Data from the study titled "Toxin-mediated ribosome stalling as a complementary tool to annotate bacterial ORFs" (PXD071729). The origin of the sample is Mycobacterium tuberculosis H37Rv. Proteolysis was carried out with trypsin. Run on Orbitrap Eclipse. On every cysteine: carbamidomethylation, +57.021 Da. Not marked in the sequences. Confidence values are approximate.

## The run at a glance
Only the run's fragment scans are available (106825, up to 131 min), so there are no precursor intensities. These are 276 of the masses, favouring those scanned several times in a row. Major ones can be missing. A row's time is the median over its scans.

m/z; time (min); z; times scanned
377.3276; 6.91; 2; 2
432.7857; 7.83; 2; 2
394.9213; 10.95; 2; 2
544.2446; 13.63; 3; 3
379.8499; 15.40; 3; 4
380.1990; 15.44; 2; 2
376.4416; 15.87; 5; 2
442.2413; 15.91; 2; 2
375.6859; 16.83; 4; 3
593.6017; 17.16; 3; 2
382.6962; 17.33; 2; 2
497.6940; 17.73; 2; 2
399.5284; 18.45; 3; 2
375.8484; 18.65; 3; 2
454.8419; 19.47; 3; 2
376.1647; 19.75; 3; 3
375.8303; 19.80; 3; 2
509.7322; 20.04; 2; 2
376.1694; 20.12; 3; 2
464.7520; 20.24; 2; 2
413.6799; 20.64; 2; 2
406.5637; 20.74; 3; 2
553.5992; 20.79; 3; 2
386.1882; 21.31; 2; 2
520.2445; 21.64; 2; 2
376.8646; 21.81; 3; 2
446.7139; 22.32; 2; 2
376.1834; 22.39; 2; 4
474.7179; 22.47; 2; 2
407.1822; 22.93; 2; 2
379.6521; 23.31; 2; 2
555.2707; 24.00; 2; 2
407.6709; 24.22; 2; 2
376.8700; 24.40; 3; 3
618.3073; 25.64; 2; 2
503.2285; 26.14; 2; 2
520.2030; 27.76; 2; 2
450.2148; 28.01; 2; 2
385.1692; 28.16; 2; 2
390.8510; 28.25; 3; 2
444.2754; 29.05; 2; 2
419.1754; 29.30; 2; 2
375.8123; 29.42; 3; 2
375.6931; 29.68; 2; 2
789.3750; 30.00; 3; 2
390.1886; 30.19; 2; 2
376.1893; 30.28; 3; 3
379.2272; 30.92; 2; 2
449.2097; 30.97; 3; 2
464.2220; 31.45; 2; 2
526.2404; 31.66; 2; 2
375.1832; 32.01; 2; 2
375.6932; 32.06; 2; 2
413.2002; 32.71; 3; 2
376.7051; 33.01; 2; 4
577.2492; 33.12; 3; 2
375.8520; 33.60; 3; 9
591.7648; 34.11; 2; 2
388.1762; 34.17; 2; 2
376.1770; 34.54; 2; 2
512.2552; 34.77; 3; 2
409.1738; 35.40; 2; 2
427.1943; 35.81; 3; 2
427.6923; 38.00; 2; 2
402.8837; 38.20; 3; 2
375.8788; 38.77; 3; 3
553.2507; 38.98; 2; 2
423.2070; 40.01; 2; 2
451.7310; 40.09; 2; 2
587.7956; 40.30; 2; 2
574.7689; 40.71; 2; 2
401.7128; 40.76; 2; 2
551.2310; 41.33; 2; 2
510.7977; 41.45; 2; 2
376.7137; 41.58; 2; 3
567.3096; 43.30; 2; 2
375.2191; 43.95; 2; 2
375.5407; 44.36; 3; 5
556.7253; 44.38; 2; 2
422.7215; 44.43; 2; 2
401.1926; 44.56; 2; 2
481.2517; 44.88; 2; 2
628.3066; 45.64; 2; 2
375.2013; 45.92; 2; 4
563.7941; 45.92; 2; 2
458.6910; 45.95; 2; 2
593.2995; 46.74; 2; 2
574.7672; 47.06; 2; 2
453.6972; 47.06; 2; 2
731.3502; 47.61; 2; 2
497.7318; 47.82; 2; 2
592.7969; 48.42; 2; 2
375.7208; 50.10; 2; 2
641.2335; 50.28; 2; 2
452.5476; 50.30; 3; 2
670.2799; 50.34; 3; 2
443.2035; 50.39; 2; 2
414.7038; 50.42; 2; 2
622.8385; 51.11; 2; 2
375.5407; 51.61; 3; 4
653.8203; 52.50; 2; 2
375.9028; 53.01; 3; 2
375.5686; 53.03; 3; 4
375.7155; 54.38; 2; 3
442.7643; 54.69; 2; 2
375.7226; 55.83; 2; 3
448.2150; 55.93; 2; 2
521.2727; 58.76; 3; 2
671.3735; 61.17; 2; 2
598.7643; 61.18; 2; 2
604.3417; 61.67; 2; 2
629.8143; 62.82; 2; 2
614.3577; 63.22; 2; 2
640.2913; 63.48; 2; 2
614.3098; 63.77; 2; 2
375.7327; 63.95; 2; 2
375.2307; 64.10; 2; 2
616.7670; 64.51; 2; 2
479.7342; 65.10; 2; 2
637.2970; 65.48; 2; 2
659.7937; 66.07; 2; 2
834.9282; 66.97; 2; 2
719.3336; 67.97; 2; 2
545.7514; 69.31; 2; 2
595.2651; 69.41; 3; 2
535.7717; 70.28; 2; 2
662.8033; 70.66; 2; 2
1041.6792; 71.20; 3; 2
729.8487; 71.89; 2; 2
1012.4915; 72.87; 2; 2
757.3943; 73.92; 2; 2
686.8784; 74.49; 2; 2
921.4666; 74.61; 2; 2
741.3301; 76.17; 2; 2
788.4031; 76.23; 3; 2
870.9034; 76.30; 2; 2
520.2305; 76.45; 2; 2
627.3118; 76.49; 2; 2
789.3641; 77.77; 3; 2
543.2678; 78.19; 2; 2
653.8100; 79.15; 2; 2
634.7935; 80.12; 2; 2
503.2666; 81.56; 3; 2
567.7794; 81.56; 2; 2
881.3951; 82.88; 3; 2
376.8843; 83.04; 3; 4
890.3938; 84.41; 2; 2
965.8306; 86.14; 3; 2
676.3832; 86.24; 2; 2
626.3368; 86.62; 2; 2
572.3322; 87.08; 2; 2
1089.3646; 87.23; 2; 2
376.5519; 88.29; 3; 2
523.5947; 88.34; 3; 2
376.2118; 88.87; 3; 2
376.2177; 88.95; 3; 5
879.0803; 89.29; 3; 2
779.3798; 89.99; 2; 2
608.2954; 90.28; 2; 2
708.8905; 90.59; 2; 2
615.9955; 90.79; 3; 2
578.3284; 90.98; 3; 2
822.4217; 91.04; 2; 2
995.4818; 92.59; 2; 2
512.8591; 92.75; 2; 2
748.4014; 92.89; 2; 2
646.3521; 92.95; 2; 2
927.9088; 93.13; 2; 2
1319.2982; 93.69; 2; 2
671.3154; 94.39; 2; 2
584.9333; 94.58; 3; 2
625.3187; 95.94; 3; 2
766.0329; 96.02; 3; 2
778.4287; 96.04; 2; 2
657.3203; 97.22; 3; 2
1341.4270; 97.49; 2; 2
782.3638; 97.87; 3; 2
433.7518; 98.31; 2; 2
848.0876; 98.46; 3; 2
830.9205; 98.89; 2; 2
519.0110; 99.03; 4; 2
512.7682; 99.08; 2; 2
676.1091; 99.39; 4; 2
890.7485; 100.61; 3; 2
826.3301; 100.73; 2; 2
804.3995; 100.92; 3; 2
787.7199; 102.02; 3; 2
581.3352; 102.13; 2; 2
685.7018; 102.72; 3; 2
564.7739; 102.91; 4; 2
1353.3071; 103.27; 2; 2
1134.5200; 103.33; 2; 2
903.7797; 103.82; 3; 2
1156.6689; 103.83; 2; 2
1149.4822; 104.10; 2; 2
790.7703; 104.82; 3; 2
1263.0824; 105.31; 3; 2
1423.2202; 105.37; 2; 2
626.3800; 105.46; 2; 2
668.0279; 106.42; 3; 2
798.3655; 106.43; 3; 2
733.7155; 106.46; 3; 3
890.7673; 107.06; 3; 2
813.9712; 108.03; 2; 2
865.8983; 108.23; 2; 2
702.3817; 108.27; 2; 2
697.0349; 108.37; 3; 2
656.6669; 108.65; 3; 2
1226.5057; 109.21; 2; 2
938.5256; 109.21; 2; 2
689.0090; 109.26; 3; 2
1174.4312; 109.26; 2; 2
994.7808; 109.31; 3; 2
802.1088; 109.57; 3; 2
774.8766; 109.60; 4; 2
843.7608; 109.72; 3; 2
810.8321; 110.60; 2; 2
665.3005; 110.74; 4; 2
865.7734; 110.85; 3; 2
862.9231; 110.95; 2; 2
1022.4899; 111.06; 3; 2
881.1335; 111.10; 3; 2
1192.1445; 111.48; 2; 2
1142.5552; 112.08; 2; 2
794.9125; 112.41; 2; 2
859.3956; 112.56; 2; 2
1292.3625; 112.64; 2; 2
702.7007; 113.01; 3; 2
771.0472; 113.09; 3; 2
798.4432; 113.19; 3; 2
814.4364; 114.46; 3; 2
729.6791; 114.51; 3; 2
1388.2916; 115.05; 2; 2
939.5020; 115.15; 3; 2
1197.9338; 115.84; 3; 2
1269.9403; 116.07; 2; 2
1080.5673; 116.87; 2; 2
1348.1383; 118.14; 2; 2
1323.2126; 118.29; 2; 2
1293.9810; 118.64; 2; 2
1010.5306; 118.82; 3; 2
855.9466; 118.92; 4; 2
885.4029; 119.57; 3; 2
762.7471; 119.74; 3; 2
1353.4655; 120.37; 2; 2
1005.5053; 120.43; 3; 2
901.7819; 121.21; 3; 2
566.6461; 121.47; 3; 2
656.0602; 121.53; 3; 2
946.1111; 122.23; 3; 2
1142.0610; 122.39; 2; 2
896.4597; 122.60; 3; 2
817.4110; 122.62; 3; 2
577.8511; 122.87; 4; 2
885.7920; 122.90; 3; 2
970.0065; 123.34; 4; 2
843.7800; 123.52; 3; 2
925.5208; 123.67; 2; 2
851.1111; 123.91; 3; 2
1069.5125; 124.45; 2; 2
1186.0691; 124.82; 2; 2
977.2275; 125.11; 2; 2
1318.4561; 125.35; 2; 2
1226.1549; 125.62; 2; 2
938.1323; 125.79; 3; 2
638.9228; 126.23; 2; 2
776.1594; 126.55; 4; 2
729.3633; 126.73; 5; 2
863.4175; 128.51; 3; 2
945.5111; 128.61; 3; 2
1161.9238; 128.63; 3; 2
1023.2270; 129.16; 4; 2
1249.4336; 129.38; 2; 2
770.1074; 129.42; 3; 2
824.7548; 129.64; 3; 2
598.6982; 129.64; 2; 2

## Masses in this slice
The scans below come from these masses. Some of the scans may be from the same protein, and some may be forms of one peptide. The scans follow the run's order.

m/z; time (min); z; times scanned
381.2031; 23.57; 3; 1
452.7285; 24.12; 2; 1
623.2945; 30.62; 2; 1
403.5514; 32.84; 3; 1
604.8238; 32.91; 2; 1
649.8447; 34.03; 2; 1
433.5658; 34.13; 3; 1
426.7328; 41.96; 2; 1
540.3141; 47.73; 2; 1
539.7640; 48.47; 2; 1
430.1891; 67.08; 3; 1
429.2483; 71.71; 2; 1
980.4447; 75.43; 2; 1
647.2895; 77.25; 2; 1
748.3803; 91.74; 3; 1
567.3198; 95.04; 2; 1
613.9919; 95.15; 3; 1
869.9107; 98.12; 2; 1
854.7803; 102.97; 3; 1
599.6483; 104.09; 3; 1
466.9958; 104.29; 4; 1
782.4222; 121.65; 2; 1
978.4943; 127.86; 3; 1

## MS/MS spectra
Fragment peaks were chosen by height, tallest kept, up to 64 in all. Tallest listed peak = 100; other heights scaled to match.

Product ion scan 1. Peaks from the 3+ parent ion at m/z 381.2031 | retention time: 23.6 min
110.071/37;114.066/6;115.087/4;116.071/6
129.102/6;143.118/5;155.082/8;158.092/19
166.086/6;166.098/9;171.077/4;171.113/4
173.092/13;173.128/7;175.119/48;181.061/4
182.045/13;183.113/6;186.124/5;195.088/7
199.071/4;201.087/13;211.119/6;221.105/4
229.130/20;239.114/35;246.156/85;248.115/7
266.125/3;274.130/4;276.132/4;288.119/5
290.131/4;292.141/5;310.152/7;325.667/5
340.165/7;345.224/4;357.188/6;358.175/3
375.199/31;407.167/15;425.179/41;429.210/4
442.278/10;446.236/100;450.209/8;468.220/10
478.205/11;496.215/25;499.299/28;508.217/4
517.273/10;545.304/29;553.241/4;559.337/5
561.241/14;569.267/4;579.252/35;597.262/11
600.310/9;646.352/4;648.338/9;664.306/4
Rank 1: none found
A peptide near this m/z would explain some peaks: HTADATVAEAR (3+, m/z 381.19): y1 = 175.119 | b2 = 239.114 | y2 = 246.156 | b3 = 310.152 | y3 = 375.199 | b4 = 425.179 | y4 = 446.236 | b5 = 496.215 | y5 = 545.304 | b6 = 597.262 | y6 = 646.352

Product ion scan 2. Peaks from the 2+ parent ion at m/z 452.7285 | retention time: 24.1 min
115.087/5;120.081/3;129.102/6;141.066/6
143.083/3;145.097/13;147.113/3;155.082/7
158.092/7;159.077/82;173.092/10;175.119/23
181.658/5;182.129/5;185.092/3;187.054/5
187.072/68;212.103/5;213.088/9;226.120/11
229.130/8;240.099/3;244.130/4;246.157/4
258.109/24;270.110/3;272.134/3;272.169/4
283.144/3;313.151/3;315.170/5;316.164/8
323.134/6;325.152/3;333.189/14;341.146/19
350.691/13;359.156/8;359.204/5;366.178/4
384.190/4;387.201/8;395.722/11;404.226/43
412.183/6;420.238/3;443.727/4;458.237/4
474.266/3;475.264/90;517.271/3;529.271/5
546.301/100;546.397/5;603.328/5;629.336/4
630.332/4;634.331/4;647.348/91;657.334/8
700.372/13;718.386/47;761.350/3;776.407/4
Rank 1: DAATAAASAR 0.99
Protein: ESX-1 secretion-associated protein EspK (espK, P9WJC1)
Peak assignments: AA-CO internal = 115.087 | AA internal = 143.083 | AT-CO internal = 145.097 | AT-H2O internal = 155.082 | y1-NH3 = 158.092 | a2 = 159.077 | AT internal = 173.092 | y1 = 175.119 | b2 = 187.072 | AAT-H2O internal = 226.120 | y2-NH3 = 229.130 | b3-H2O = 240.099 | AAT internal = 244.130 | y2 = 246.157 | b3 = 258.109 | y7-H2O^2+ = 315.170 | y3-NH3 = 316.164 | y3 = 333.189 | b4-H2O = 341.146 | y8-H2O^2+ = 350.691 | b4 = 359.156 | y4-NH3 = 387.201 | y4 = 404.226 | b5-H2O = 412.183 | parent-H2O^2+ = 443.727 | y5-NH3 = 458.237 | y5 = 475.264 | y6-NH3 = 529.271 | y6 = 546.301 | y7-H2O = 629.336 | y7 = 647.348 | y8-H2O = 700.372 | y8 = 718.386

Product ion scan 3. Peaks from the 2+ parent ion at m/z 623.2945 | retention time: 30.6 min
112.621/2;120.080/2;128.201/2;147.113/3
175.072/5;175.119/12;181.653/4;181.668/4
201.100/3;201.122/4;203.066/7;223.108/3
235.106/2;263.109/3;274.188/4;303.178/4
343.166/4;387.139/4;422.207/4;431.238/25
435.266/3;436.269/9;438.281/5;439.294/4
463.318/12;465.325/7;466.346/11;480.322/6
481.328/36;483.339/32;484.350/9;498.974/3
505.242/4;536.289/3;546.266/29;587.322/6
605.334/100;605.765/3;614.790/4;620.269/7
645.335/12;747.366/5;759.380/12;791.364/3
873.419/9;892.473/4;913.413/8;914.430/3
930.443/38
Rank 1: SDIGNNVDGAQR 0.99
Protein: ESX-1 secretion-associated protein EspK (espK, P9WJC1)
Peak assignments: a2 = 175.072 | y1 = 175.119 | b2 = 203.066 | y2 = 303.178 | y4 = 431.238 | y5 = 546.266 | parent-NH3^2+ = 614.790 | y6 = 645.335 | y7 = 759.380 | y8 = 873.419 | y9-NH3 = 913.413 | y9 = 930.443

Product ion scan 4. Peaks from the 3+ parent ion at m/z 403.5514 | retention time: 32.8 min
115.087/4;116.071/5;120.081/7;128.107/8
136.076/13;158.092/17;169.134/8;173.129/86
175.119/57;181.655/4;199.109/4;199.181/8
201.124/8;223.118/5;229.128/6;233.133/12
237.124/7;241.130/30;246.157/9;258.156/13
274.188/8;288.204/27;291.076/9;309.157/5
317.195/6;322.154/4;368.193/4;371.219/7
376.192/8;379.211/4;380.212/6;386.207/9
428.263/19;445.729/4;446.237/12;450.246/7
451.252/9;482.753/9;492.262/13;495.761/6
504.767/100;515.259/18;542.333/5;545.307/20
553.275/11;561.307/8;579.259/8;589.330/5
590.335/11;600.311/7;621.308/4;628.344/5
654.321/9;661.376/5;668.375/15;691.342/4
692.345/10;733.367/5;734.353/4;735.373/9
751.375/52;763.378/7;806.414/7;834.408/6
Rank 1: SITRPTGSYAR 0.99
Protein: ESX-1 secretion-associated protein EspK (espK, P9WJC1)
Peak assignments: imm(Y) = 136.076 | y1-NH3 = 158.092 | a2 = 173.129 | y1 = 175.119 | PT internal = 199.109 | b2 = 201.124 | y2-NH3 = 229.128 | y2 = 246.157 | TR internal = 258.156 | y7^2+ = 376.192 | y8-NH3^2+ = 445.729 | y9-H2O^2+ = 495.761 | y9^2+ = 504.767 | y5 = 553.275 | y10^2+ = 561.307 | y6 = 654.321 | y7-H2O = 733.367 | y7-NH3 = 734.353 | y7 = 751.375

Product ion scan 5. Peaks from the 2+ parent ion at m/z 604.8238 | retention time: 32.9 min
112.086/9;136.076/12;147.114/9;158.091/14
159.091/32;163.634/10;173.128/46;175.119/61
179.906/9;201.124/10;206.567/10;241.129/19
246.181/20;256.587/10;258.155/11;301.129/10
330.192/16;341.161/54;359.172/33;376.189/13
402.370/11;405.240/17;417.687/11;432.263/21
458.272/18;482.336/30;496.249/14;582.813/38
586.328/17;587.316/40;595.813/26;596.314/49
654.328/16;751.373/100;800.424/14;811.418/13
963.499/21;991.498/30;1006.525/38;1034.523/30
Same neutral mass as scan 4, at another charge and at about the same time. Shared peaks include that scan's b2, y1, y6, y7 and y7^2+.
Rank 1: SITRPTGSYAR 0.99
Protein: ESX-1 secretion-associated protein EspK (espK, P9WJC1)
Peak assignments: imm(R-NH3) = 112.086 | imm(Y) = 136.076 | y1-NH3 = 158.091 | a2 = 173.128 | y1 = 175.119 | b2 = 201.124 | TR internal = 258.155 | y7^2+ = 376.189 | b4 = 458.272 | y4 = 496.249 | parent-H2O^2+ = 595.813 | parent-NH3^2+ = 596.314 | y6 = 654.328 | y7 = 751.373 | b8 = 800.424 | b9 = 963.499 | y9-NH3 = 991.498 | a10 = 1006.525 | b10 = 1034.523

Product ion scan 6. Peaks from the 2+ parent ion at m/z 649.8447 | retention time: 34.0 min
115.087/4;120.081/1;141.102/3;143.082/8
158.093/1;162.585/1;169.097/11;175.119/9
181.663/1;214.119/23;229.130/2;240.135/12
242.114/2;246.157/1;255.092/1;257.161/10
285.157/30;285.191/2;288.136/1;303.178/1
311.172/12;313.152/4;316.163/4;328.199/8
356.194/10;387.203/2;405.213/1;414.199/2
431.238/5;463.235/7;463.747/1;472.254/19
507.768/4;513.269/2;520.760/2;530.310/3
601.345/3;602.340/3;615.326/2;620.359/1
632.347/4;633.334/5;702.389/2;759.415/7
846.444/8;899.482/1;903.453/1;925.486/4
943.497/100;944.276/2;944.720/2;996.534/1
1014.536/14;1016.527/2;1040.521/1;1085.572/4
Rank 1: AAAAAPSGTAVGAGAR 0.99
Protein: ESX-1 secretion-associated protein EspK (espK, P9WJC1)
Peak assignments: a2 = 115.087 | AP-CO internal = 141.102 | b2 = 143.082 | y1-NH3 = 158.093 | AP internal = 169.097 | y1 = 175.119 | b3 = 214.119 | y2-NH3 = 229.130 | AAP internal = 240.135 | PSG internal = 242.114 | y2 = 246.157 | a4 = 257.161 | b4 = 285.157 | y3 = 303.178 | AAAP internal = 311.172 | APSG internal = 313.152 | a5 = 328.199 | b5 = 356.194 | PSGTA internal = 414.199 | y5 = 431.238 | y11^2+ = 472.254 | y12^2+ = 507.768 | PSGTAV internal = 513.269 | y6 = 530.310 | y7 = 601.345 | y8 = 702.389 | y9 = 759.415 | y10 = 846.444 | y11 = 943.497 | y12-H2O = 996.534 | y12 = 1014.536 | y13 = 1085.572

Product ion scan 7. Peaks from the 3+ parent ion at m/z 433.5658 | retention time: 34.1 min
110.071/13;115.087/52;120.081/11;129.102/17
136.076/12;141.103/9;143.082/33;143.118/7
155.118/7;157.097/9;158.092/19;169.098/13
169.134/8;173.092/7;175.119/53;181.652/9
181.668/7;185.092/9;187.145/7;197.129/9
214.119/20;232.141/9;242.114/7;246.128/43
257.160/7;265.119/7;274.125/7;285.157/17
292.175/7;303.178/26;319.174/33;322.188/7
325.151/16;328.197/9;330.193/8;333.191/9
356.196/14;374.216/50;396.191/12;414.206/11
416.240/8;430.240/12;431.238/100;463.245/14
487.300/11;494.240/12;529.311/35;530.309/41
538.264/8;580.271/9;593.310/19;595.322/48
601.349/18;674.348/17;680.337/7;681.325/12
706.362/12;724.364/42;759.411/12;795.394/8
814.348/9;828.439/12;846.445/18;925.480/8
The same neutral mass as scan 6, at another charge and at about the same time. The peaks in common include that scan's b5, y1, y3, y5, y6, y7, y9 and y10.
Rank 1: AAAAAPSGTAVGAGAR 0.99
Protein: ESX-1 secretion-associated protein EspK (espK, P9WJC1)
Peak assignments: a2 = 115.087 | VG-CO internal = 129.102 | AP-CO internal = 141.103 | b2 = 143.082 | VG internal = 157.097 | y1-NH3 = 158.092 | AP internal = 169.098 | TA internal = 173.092 | y1 = 175.119 | PS internal = 185.092 | b3 = 214.119 | PSG internal = 242.114 | a4 = 257.160 | b4 = 285.157 | y3 = 303.178 | a5 = 328.197 | b5 = 356.196 | y4 = 374.216 | y5-NH3 = 414.206 | y5 = 431.238 | y11-H2O^2+ = 463.245 | y6 = 530.309 | y7 = 601.349 | b9-H2O = 680.337 | y9 = 759.411 | y10-H2O = 828.439 | y10 = 846.445 | b12 = 925.480

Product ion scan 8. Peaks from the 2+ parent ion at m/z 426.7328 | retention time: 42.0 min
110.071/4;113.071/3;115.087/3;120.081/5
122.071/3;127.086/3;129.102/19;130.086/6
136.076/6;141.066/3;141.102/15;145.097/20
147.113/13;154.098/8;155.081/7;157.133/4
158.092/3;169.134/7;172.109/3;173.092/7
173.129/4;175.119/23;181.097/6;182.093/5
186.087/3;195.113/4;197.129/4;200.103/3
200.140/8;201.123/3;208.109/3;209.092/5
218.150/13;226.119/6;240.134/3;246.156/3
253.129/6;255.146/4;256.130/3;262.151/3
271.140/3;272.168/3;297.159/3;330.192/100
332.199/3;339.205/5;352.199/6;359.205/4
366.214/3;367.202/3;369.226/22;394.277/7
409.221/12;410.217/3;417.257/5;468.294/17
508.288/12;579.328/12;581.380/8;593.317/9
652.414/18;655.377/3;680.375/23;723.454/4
Rank 1: TATAVFSR 0.99
Protein: Trehalose transport system permease protein SugA (sugA, P9WG03)
Peak assignments: imm(F) = 120.081 | a2 = 145.097 | b2-H2O = 155.081 | y1-NH3 = 158.092 | b2 = 173.092 | y1 = 175.119 | b3-H2O = 256.130 | y2 = 262.151 | y7-H2O^2+ = 367.202 | y3 = 409.221 | y4 = 508.288 | y5 = 579.328 | y6 = 680.375
Probably co-isolated: QAAIVPPR (2+, m/z 426.26): b2 = 200.103 | b3 = 271.140 | y3 = 369.226 | y4 = 468.294 | y5 = 581.380 | y6 = 652.414 | y7 = 723.454

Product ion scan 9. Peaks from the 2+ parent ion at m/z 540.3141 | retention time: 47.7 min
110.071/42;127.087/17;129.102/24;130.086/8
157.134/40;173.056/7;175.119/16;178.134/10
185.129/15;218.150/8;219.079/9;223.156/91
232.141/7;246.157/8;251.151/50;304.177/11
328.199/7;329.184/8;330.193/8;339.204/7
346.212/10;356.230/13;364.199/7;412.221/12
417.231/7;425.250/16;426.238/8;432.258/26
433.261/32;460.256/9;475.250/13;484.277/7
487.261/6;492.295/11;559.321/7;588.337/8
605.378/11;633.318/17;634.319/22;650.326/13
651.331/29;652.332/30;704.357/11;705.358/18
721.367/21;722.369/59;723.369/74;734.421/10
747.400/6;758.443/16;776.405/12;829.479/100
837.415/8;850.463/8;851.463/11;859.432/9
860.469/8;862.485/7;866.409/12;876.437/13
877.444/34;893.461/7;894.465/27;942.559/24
Rank 1: HIAGLIEQAK 0.99
Protein: ESX-1 secretion-associated protein EspK (espK, P9WJC1)
Peak assignments: imm(H) = 110.071 | y1-H2O = 129.102 | y1-NH3 = 130.086 | y2 = 218.150 | a2 = 223.156 | b2 = 251.151 | b3-H2O = 304.177 | y3-H2O = 328.199 | y3-NH3 = 329.184 | y3 = 346.212 | y4 = 475.250 | LIEQ internal = 484.277 | b5 = 492.295 | y5 = 588.337 | b6 = 605.378 | b7 = 734.421 | y7 = 758.443 | y8 = 829.479 | b8 = 862.485 | y9 = 942.559

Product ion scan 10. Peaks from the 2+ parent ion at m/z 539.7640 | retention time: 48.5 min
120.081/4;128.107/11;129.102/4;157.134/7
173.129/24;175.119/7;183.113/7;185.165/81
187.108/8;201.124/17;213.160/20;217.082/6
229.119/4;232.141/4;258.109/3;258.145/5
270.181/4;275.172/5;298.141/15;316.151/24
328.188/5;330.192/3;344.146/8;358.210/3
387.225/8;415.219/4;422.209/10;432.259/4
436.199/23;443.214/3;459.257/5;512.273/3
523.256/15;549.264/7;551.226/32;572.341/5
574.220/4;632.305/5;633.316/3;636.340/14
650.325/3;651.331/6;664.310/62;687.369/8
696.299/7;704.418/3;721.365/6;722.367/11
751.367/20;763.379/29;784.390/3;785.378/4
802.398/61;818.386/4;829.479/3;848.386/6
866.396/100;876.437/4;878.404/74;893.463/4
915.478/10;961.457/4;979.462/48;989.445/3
Rank 1: VTDVLDTCR 0.99
Protein: ESX-1 secretion-associated protein EspK (espK, P9WJC1)
Peak assignments: a2 = 173.129 | y1 = 175.119 | b2-H2O = 183.113 | VL-CO internal = 185.165 | b2 = 201.124 | VL internal = 213.160 | TD internal = 217.082 | LD internal = 229.119 | b3-H2O = 298.141 | b3 = 316.151 | DVL internal = 328.188 | a4 = 387.225 | b4 = 415.219 | y3 = 436.199 | DVLD internal = 443.214 | y4 = 551.226 | y5 = 664.310 | y6 = 763.379 | y7 = 878.404 | y8 = 979.462

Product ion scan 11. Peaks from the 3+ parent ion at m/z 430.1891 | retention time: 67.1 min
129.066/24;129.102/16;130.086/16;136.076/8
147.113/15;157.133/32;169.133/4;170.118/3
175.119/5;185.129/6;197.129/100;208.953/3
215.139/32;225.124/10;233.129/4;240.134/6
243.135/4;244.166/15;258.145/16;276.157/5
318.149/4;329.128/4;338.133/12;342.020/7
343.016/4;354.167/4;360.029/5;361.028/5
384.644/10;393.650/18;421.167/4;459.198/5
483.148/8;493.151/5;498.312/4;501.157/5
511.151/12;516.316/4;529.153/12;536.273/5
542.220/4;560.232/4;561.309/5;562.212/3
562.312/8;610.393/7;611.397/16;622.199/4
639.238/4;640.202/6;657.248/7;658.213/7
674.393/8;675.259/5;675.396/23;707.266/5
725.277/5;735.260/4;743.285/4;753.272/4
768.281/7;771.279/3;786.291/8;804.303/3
Rank 1: unassigned

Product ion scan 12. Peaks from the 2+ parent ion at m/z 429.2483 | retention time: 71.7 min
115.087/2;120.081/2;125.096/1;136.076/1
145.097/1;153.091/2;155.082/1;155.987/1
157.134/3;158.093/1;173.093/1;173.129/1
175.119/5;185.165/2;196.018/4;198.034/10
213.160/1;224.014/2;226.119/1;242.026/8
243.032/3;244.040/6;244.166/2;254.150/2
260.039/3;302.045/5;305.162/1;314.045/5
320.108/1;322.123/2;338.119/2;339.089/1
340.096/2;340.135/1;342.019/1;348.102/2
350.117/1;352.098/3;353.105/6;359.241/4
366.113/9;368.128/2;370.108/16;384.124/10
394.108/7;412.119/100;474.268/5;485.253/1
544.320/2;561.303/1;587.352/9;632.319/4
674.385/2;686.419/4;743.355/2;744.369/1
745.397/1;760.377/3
Rank 1: none found

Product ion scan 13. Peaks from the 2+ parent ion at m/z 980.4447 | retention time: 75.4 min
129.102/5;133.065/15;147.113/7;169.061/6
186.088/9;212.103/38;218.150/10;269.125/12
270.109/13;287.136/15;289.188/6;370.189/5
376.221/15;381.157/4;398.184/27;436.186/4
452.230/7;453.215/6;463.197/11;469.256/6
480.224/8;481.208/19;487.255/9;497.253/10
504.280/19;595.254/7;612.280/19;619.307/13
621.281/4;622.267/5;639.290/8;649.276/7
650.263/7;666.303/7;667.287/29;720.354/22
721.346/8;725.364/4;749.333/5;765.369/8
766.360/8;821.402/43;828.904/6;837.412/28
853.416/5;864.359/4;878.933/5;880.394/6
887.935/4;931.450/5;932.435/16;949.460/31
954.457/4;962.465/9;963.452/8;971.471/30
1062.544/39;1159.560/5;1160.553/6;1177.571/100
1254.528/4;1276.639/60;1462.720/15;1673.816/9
Rank 1: SHVAVEDGAPM(ox)GPDEYAAK 0.60
Protein: Putative S-adenosyl-L-methionine-dependent methyltransferase Rv0281 (Rv0281, P9WFI9), if the peptide is right
Peak assignments: y1-H2O = 129.102 | y1 = 147.113 | y2 = 218.150 | y3 = 289.188 | b10 = 963.452
Probably co-isolated: QGTPNWVDLQTTDQSAAK (2+, m/z 980.47): b2 = 186.088 | b3 = 287.136 | y4 = 376.221 | y5 = 504.280 | y6 = 619.307 | y7 = 720.354 | y8 = 821.402 | y9 = 949.460 | y10 = 1062.544 | y11 = 1177.571 | y12 = 1276.639 | y13 = 1462.720 | y15 = 1673.816

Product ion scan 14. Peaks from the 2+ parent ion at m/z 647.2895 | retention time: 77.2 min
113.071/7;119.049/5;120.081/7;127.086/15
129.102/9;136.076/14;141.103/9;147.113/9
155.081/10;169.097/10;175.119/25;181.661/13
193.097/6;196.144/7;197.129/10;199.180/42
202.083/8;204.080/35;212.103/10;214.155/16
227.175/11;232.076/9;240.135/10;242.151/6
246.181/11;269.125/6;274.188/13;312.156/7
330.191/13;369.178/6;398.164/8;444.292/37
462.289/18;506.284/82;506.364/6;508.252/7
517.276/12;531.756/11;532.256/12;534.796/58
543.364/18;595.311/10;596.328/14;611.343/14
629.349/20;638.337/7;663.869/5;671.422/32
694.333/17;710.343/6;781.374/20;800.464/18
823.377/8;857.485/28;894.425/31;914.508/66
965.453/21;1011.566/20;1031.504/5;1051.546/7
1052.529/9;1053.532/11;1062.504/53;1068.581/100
Rank 1: CAPAAEWFGER 0.99
Protein: Putative S-adenosyl-L-methionine-dependent methyltransferase Rv0281 (Rv0281, P9WFI9)
Peak assignments: imm(F) = 120.081 | y1 = 175.119 | a2 = 204.080 | b2 = 232.076 | y4 = 508.252 | y9^2+ = 531.756 | y9^2+ iso1 = 532.256 | y5 = 694.333 | y6 = 823.377 | y8 = 965.453 | y9 = 1062.504
Probably co-isolated: LIGPGGEQVGIVR (2+, m/z 647.88): b2 = 227.175 | y2 = 274.188 | y4 = 444.292 | y5 = 543.364 | y6 = 671.422 | y7 = 800.464 | y8 = 857.485 | y9 = 914.508 | y10 = 1011.566 | y11 = 1068.581

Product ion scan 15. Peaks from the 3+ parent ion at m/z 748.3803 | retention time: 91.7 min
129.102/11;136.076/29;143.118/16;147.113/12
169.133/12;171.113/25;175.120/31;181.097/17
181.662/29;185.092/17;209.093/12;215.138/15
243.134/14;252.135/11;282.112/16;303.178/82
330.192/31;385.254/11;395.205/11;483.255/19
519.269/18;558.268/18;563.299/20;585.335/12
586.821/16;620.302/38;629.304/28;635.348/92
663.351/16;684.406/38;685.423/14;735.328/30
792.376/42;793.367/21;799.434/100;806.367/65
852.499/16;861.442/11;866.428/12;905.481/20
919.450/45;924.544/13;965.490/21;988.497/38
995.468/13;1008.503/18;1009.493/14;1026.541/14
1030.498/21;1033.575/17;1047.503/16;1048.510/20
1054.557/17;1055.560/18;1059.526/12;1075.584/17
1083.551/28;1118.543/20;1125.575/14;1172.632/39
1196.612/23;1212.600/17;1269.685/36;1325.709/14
Rank 1: SRLEVVDPSAAAQLADTTDQR 0.99
Protein: ESX-1 secretion-associated protein EspK (espK, P9WJC1)
Peak assignments: y1 = 175.120 | PS internal = 185.092 | LE-CO internal = 215.138 | LE internal = 243.134 | y2 = 303.178 | b9-H2O^2+ = 483.255 | b10-NH3^2+ = 519.269 | b11^2+ = 563.299 | b5 = 585.335 | y5 = 620.302 | b6 = 684.406 | y6 = 735.328 | b7 = 799.434 | y7 = 806.367 | y8 = 919.450 | y9 = 1047.503 | y9 iso1 = 1048.510 | b10 = 1054.557 | b10 iso1 = 1055.560 | y10 = 1118.543

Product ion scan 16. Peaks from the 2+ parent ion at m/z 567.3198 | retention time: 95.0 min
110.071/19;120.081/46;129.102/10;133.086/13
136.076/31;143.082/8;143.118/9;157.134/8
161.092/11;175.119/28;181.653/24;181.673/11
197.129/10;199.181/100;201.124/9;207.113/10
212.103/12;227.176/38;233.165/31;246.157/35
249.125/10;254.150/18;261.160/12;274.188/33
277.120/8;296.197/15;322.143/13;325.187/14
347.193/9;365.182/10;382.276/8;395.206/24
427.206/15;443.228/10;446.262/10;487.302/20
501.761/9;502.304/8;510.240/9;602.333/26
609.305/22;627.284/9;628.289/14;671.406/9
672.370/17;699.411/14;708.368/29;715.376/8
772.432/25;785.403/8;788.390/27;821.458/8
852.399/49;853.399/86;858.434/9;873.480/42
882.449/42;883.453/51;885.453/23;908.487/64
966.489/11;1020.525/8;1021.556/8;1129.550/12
Rank 1: LFTGIDALAGR 0.99
Protein: Putative S-adenosyl-L-methionine-dependent methyltransferase Rv0281 (Rv0281, P9WFI9)
Peak assignments: imm(F) = 120.081 | y1 = 175.119 | a2 = 233.165 | b2 = 261.160 | y5 = 487.302 | y8 = 772.432 | y9 = 873.480
Probably co-isolated: LLSLVVDGYR (2+, m/z 567.83): b2 = 227.176 | y3 = 395.206 | y6 = 708.368 | y7 = 821.458 | y8 = 908.487

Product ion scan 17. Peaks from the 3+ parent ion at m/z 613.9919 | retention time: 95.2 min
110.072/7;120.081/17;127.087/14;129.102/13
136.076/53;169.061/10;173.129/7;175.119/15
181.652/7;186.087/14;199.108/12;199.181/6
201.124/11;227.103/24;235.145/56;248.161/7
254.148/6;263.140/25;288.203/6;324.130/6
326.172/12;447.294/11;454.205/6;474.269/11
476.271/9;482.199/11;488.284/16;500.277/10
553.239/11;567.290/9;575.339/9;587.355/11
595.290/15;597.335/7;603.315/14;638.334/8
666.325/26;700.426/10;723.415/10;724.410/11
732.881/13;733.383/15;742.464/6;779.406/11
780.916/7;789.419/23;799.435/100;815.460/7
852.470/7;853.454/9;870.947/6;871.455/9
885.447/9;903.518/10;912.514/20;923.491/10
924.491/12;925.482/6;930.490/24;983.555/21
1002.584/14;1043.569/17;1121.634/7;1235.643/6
Rank 1: VYLASADHAIPVDEIAR 0.99
Protein: ESX-1 secretion-associated protein EspK (espK, P9WJC1)
Peak assignments: imm(H) = 110.072 | imm(Y) = 136.076 | y1 = 175.119 | a2 = 235.145 | b2 = 263.140 | ADH internal = 324.130 | y4 = 488.284 | y5 = 603.315 | y14^2+ = 732.881 | y14^2+ iso1 = 733.383 | y15-NH3^2+ = 780.916 | y15^2+ = 789.419 | y7 = 799.435 | y16^2+ = 870.947 | y16^2+ iso1 = 871.455 | y8 = 912.514 | y9 = 983.555 | y11 = 1235.643

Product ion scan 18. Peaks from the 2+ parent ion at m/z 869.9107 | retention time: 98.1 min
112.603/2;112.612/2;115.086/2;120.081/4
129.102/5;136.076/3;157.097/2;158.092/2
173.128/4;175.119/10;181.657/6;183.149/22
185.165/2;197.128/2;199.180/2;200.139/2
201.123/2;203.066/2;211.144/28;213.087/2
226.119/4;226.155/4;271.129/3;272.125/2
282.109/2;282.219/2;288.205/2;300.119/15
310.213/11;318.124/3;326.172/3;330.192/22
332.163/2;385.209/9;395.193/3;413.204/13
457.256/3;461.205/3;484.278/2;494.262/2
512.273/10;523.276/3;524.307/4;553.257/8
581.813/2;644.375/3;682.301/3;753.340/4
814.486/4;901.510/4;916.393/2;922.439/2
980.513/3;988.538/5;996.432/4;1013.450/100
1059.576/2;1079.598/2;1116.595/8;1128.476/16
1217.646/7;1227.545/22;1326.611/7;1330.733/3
Rank 1: SDPLVVDPYAEAFCR 0.99
Protein: Putative S-adenosyl-L-methionine-dependent methyltransferase Rv0281 (Rv0281, P9WFI9)
Peak assignments: imm(F) = 120.081 | imm(Y) = 136.076 | y1-NH3 = 158.092 | y1 = 175.119 | PL-CO internal = 183.149 | b2 = 203.066 | PL internal = 211.144 | DP internal = 213.087 | a3 = 272.125 | b3-H2O = 282.109 | b3 = 300.119 | PLV internal = 310.213 | y2-NH3 = 318.124 | DPL internal = 326.172 | PYA internal = 332.163 | a4 = 385.209 | b4-H2O = 395.193 | b4 = 413.204 | PYAE internal = 461.205 | a5 = 484.278 | b5-H2O = 494.262 | b5 = 512.273 | PLVVD internal = 524.307 | y4 = 553.257 | y5 = 682.301 | y6 = 753.340 | y7 = 916.393 | y8-NH3 = 996.432 | y8 = 1013.450 | y9 = 1128.476 | y10 = 1227.545 | y11 = 1326.611

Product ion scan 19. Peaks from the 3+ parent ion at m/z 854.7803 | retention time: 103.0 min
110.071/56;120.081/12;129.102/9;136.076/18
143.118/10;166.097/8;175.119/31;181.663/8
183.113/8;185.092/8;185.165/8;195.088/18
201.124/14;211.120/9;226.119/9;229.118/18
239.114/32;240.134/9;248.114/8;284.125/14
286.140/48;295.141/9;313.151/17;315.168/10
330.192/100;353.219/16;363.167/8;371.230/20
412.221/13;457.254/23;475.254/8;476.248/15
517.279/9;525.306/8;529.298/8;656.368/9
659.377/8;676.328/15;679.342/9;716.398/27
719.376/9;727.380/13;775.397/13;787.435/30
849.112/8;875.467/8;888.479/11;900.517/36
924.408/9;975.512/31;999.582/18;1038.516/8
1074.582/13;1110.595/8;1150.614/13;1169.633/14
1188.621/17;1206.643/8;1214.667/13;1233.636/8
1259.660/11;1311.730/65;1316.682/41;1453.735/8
Rank 1: HTAINSLVTATHGANVSLVAETAER 0.99
Protein: ESX-1 secretion-associated protein EspK (espK, P9WJC1)
Peak assignments: imm(H) = 110.071 | y1 = 175.119 | a2 = 211.120 | b2 = 239.114 | INS internal = 315.168 | SLVA internal = 371.230 | y4 = 476.248 | y6 = 676.328 | b14-NH3^2+ = 679.342 | y14^2+ = 727.380 | y7 = 775.397 | parent-NH3^3+ = 849.112 | y8 = 888.479 | y9 = 975.512 | y10 = 1074.582 | y11 = 1188.621 | y12 = 1259.660 | y13 = 1316.682 | y14 = 1453.735

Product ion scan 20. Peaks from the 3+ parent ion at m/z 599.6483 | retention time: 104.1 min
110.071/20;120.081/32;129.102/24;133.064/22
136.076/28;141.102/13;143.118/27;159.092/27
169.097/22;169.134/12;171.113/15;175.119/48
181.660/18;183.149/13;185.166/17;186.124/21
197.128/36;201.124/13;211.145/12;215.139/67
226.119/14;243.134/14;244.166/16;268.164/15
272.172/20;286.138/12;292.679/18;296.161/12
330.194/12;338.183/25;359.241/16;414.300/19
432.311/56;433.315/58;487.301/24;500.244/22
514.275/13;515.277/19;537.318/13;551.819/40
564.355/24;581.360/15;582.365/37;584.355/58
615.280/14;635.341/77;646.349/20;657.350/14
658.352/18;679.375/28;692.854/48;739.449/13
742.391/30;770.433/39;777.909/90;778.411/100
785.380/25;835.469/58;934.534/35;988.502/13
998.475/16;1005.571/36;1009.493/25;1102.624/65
Rank 1: EIAVDLRDDWPQALR 0.99
Protein: Putative S-adenosyl-L-methionine-dependent methyltransferase Rv0281 (Rv0281, P9WFI9)
Peak assignments: imm(W) = 159.092 | y1 = 175.119 | a2 = 215.139 | b2 = 243.134 | AVD internal = 286.138 | y5^2+ = 292.679 | b3-H2O = 296.161 | y3 = 359.241 | y4 = 487.301 | DLRD internal = 500.244 | y5 = 584.355 | y10^2+ = 635.341 | y11^2+ = 692.854 | y12^2+ = 742.391 | y6 = 770.433 | y13^2+ = 777.909 | y13^2+ iso1 = 778.411 | b9-H2O = 1009.493

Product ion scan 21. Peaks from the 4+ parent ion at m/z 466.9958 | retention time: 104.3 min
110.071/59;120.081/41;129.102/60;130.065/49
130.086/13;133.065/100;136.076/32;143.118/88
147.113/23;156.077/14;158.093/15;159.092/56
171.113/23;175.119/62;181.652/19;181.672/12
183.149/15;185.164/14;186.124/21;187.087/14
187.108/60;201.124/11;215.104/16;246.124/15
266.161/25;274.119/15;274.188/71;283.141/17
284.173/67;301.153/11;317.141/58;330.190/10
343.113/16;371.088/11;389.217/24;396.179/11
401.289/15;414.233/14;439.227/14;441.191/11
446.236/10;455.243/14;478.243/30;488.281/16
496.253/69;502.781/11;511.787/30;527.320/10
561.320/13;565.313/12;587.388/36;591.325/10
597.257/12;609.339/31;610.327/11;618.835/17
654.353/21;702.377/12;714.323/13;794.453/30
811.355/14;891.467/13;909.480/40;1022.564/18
Rank 1: AVGGSWADVLDGKLPDHK 0.99
Protein: Putative S-adenosyl-L-methionine-dependent methyltransferase Rv0281 (Rv0281, P9WFI9)
Peak assignments: imm(H) = 110.071 | y1-H2O = 129.102 | y1-NH3 = 130.086 | a2 = 143.118 | y1 = 147.113 | imm(W) = 159.092 | b2 = 171.113 | GK internal = 186.124 | DV-CO internal = 187.108 | DV internal = 215.104 | SW-CO internal = 246.124 | y2-H2O = 266.161 | SW internal = 274.119 | y2 = 284.173 | DGK internal = 301.153 | y7-NH3^2+ = 389.217 | LDGK internal = 414.233 | y8-H2O^2+ = 446.236 | y8^2+ = 455.243 | y4-H2O = 478.243 | y4 = 496.253 | y9-H2O^2+ = 502.781 | y9^2+ = 511.787 | y10^2+ = 561.320 | y5-H2O = 591.325 | y5 = 609.339 | y11^2+ = 618.835 | y12^2+ = 654.353 | y7 = 794.453 | y8-H2O = 891.467 | y8 = 909.480 | y9 = 1022.564

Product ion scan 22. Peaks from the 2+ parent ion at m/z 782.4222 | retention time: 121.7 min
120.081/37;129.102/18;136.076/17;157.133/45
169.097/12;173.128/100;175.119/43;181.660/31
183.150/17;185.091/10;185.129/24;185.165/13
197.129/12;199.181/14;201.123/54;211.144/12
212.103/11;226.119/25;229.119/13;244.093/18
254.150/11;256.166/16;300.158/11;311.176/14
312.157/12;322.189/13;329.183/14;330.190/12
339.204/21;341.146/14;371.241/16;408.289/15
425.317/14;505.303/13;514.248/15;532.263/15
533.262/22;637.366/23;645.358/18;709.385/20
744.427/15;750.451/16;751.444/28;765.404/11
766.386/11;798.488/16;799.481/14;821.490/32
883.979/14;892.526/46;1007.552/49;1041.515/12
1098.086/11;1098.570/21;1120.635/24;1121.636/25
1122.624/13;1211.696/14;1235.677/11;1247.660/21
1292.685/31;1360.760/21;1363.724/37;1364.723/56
Rank 1: TVAGDLDAALTTIFR 0.99
Protein: tRNA pseudouridine synthase A (truA, P9WHP9)
Peak assignments: imm(F) = 120.081 | AL-CO internal = 157.133 | a2 = 173.128 | y1 = 175.119 | AL internal = 185.129 | b2 = 201.123 | DL internal = 229.119 | AGD internal = 244.093 | b3-H2O = 254.150 | AAL internal = 256.166 | LDA internal = 300.158 | y2 = 322.189 | b4 = 329.183 | y5 = 637.366 | y6 = 750.451 | y7 = 821.490 | y8 = 892.526 | y9 = 1007.552 | y10 = 1120.635 | y10 iso1 = 1121.636 | y12 = 1292.685 | y13 = 1363.724 | y13 iso1 = 1364.723

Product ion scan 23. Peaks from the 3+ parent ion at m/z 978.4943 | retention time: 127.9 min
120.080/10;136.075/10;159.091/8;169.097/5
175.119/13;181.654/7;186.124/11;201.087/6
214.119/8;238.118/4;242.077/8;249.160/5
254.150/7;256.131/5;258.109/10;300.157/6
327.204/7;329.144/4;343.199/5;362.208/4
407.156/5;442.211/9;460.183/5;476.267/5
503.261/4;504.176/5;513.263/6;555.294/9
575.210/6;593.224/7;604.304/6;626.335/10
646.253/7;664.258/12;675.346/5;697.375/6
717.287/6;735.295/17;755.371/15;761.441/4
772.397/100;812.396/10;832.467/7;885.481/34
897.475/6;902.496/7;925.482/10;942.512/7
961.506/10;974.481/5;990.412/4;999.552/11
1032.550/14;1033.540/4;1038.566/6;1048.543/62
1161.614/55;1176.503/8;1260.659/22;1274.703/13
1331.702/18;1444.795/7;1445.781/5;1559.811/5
Rank 1: DSGFDAAAPSAWIAEGLLIYLPATAQER 0.99
Protein: Putative S-adenosyl-L-methionine-dependent methyltransferase Rv0281 (Rv0281, P9WFI9)
Peak assignments: imm(F) = 120.080 | imm(Y) = 136.075 | imm(W) = 159.091 | AP internal = 169.097 | y1 = 175.119 | AE internal = 201.087 | APS-H2O internal = 238.118 | b3-H2O = 242.077 | APS internal = 256.131 | QE internal = 258.109 | EGL internal = 300.157 | AQE internal = 329.144 | b4 = 407.156 | PSAW internal = 442.211 | y4 = 503.261 | b5-H2O = 504.176 | PSAWI internal = 555.294 | b6-H2O = 575.210 | b6 = 593.224 | y5 = 604.304 | b7-H2O = 646.253 | b7 = 664.258 | y6 = 675.346 | b8-H2O = 717.287 | b8 = 735.295 | y7-NH3 = 755.371 | y7 = 772.397 | y8 = 885.481 | b11 = 990.412 | y18-NH3^2+ = 999.552 | y9 = 1048.543 | y10 = 1161.614 | b12 = 1176.503 | y11 = 1274.703 | y13 = 1444.795
Probably co-isolated: NVLADLAVEAEAATIVAMR (2+, m/z 979.03): b2 = 214.119 | b3 = 327.204 | y4 = 476.267 | b5 = 513.263 | y8 = 832.467 | y10 = 1032.550 | y12 = 1260.659 | y13 = 1331.702 | y15 = 1559.811

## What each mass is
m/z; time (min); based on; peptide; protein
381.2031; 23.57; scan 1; no label; -
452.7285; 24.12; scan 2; DAATAAASAR; espK
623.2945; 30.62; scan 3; SDIGNNVDGAQR; espK
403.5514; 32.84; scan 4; SITRPTGSYAR; espK
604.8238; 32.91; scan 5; SITRPTGSYAR; espK
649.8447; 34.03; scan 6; AAAAAPSGTAVGAGAR; espK
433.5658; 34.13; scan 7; AAAAAPSGTAVGAGAR; espK
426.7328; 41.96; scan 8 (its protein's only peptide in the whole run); TATAVFSR; sugA (rests on one peptide)
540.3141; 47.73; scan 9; HIAGLIEQAK; espK
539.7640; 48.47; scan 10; VTDVLDTCR; espK
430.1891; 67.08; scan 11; no label; -
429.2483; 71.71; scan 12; no label; -
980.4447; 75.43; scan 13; SHVAVEDGAPM(ox)GPDEYAAK (uncertain); Rv0281, if the peptide is right
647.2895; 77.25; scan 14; CAPAAEWFGER; Rv0281
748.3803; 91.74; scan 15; SRLEVVDPSAAAQLADTTDQR; espK
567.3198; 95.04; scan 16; LFTGIDALAGR; Rv0281
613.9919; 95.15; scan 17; VYLASADHAIPVDEIAR; espK
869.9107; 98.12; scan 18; SDPLVVDPYAEAFCR; Rv0281
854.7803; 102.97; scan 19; HTAINSLVTATHGANVSLVAETAER; espK
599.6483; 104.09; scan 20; EIAVDLRDDWPQALR; Rv0281
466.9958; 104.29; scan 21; AVGGSWADVLDGKLPDHK; Rv0281
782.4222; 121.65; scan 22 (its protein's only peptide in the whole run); TVAGDLDAALTTIFR; truA (rests on one peptide)
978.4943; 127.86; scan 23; DSGFDAAAPSAWIAEGLLIYLPATAQER; Rv0281

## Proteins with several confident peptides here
- Scans 2, 3, 4, 5, 6, 7, 9, 10, 15, 17 and 19: 9 peptides of ESX-1 secretion-associated protein EspK (espK, P9WJC1). These scans cover residues 2-12, 42-50, 97-118, 135-159, 375-390, 470-479, 542-558 and 615-635 of its 729 residues.
- Scans 14, 16, 18, 20, 21 and 23: 6 peptides of Putative S-adenosyl-L-methionine-dependent methyltransferase Rv0281 (Rv0281, P9WFI9). These scans cover residues 32-64, 151-204 and 250-260 of its 302 residues. Scan 13 may belong here too.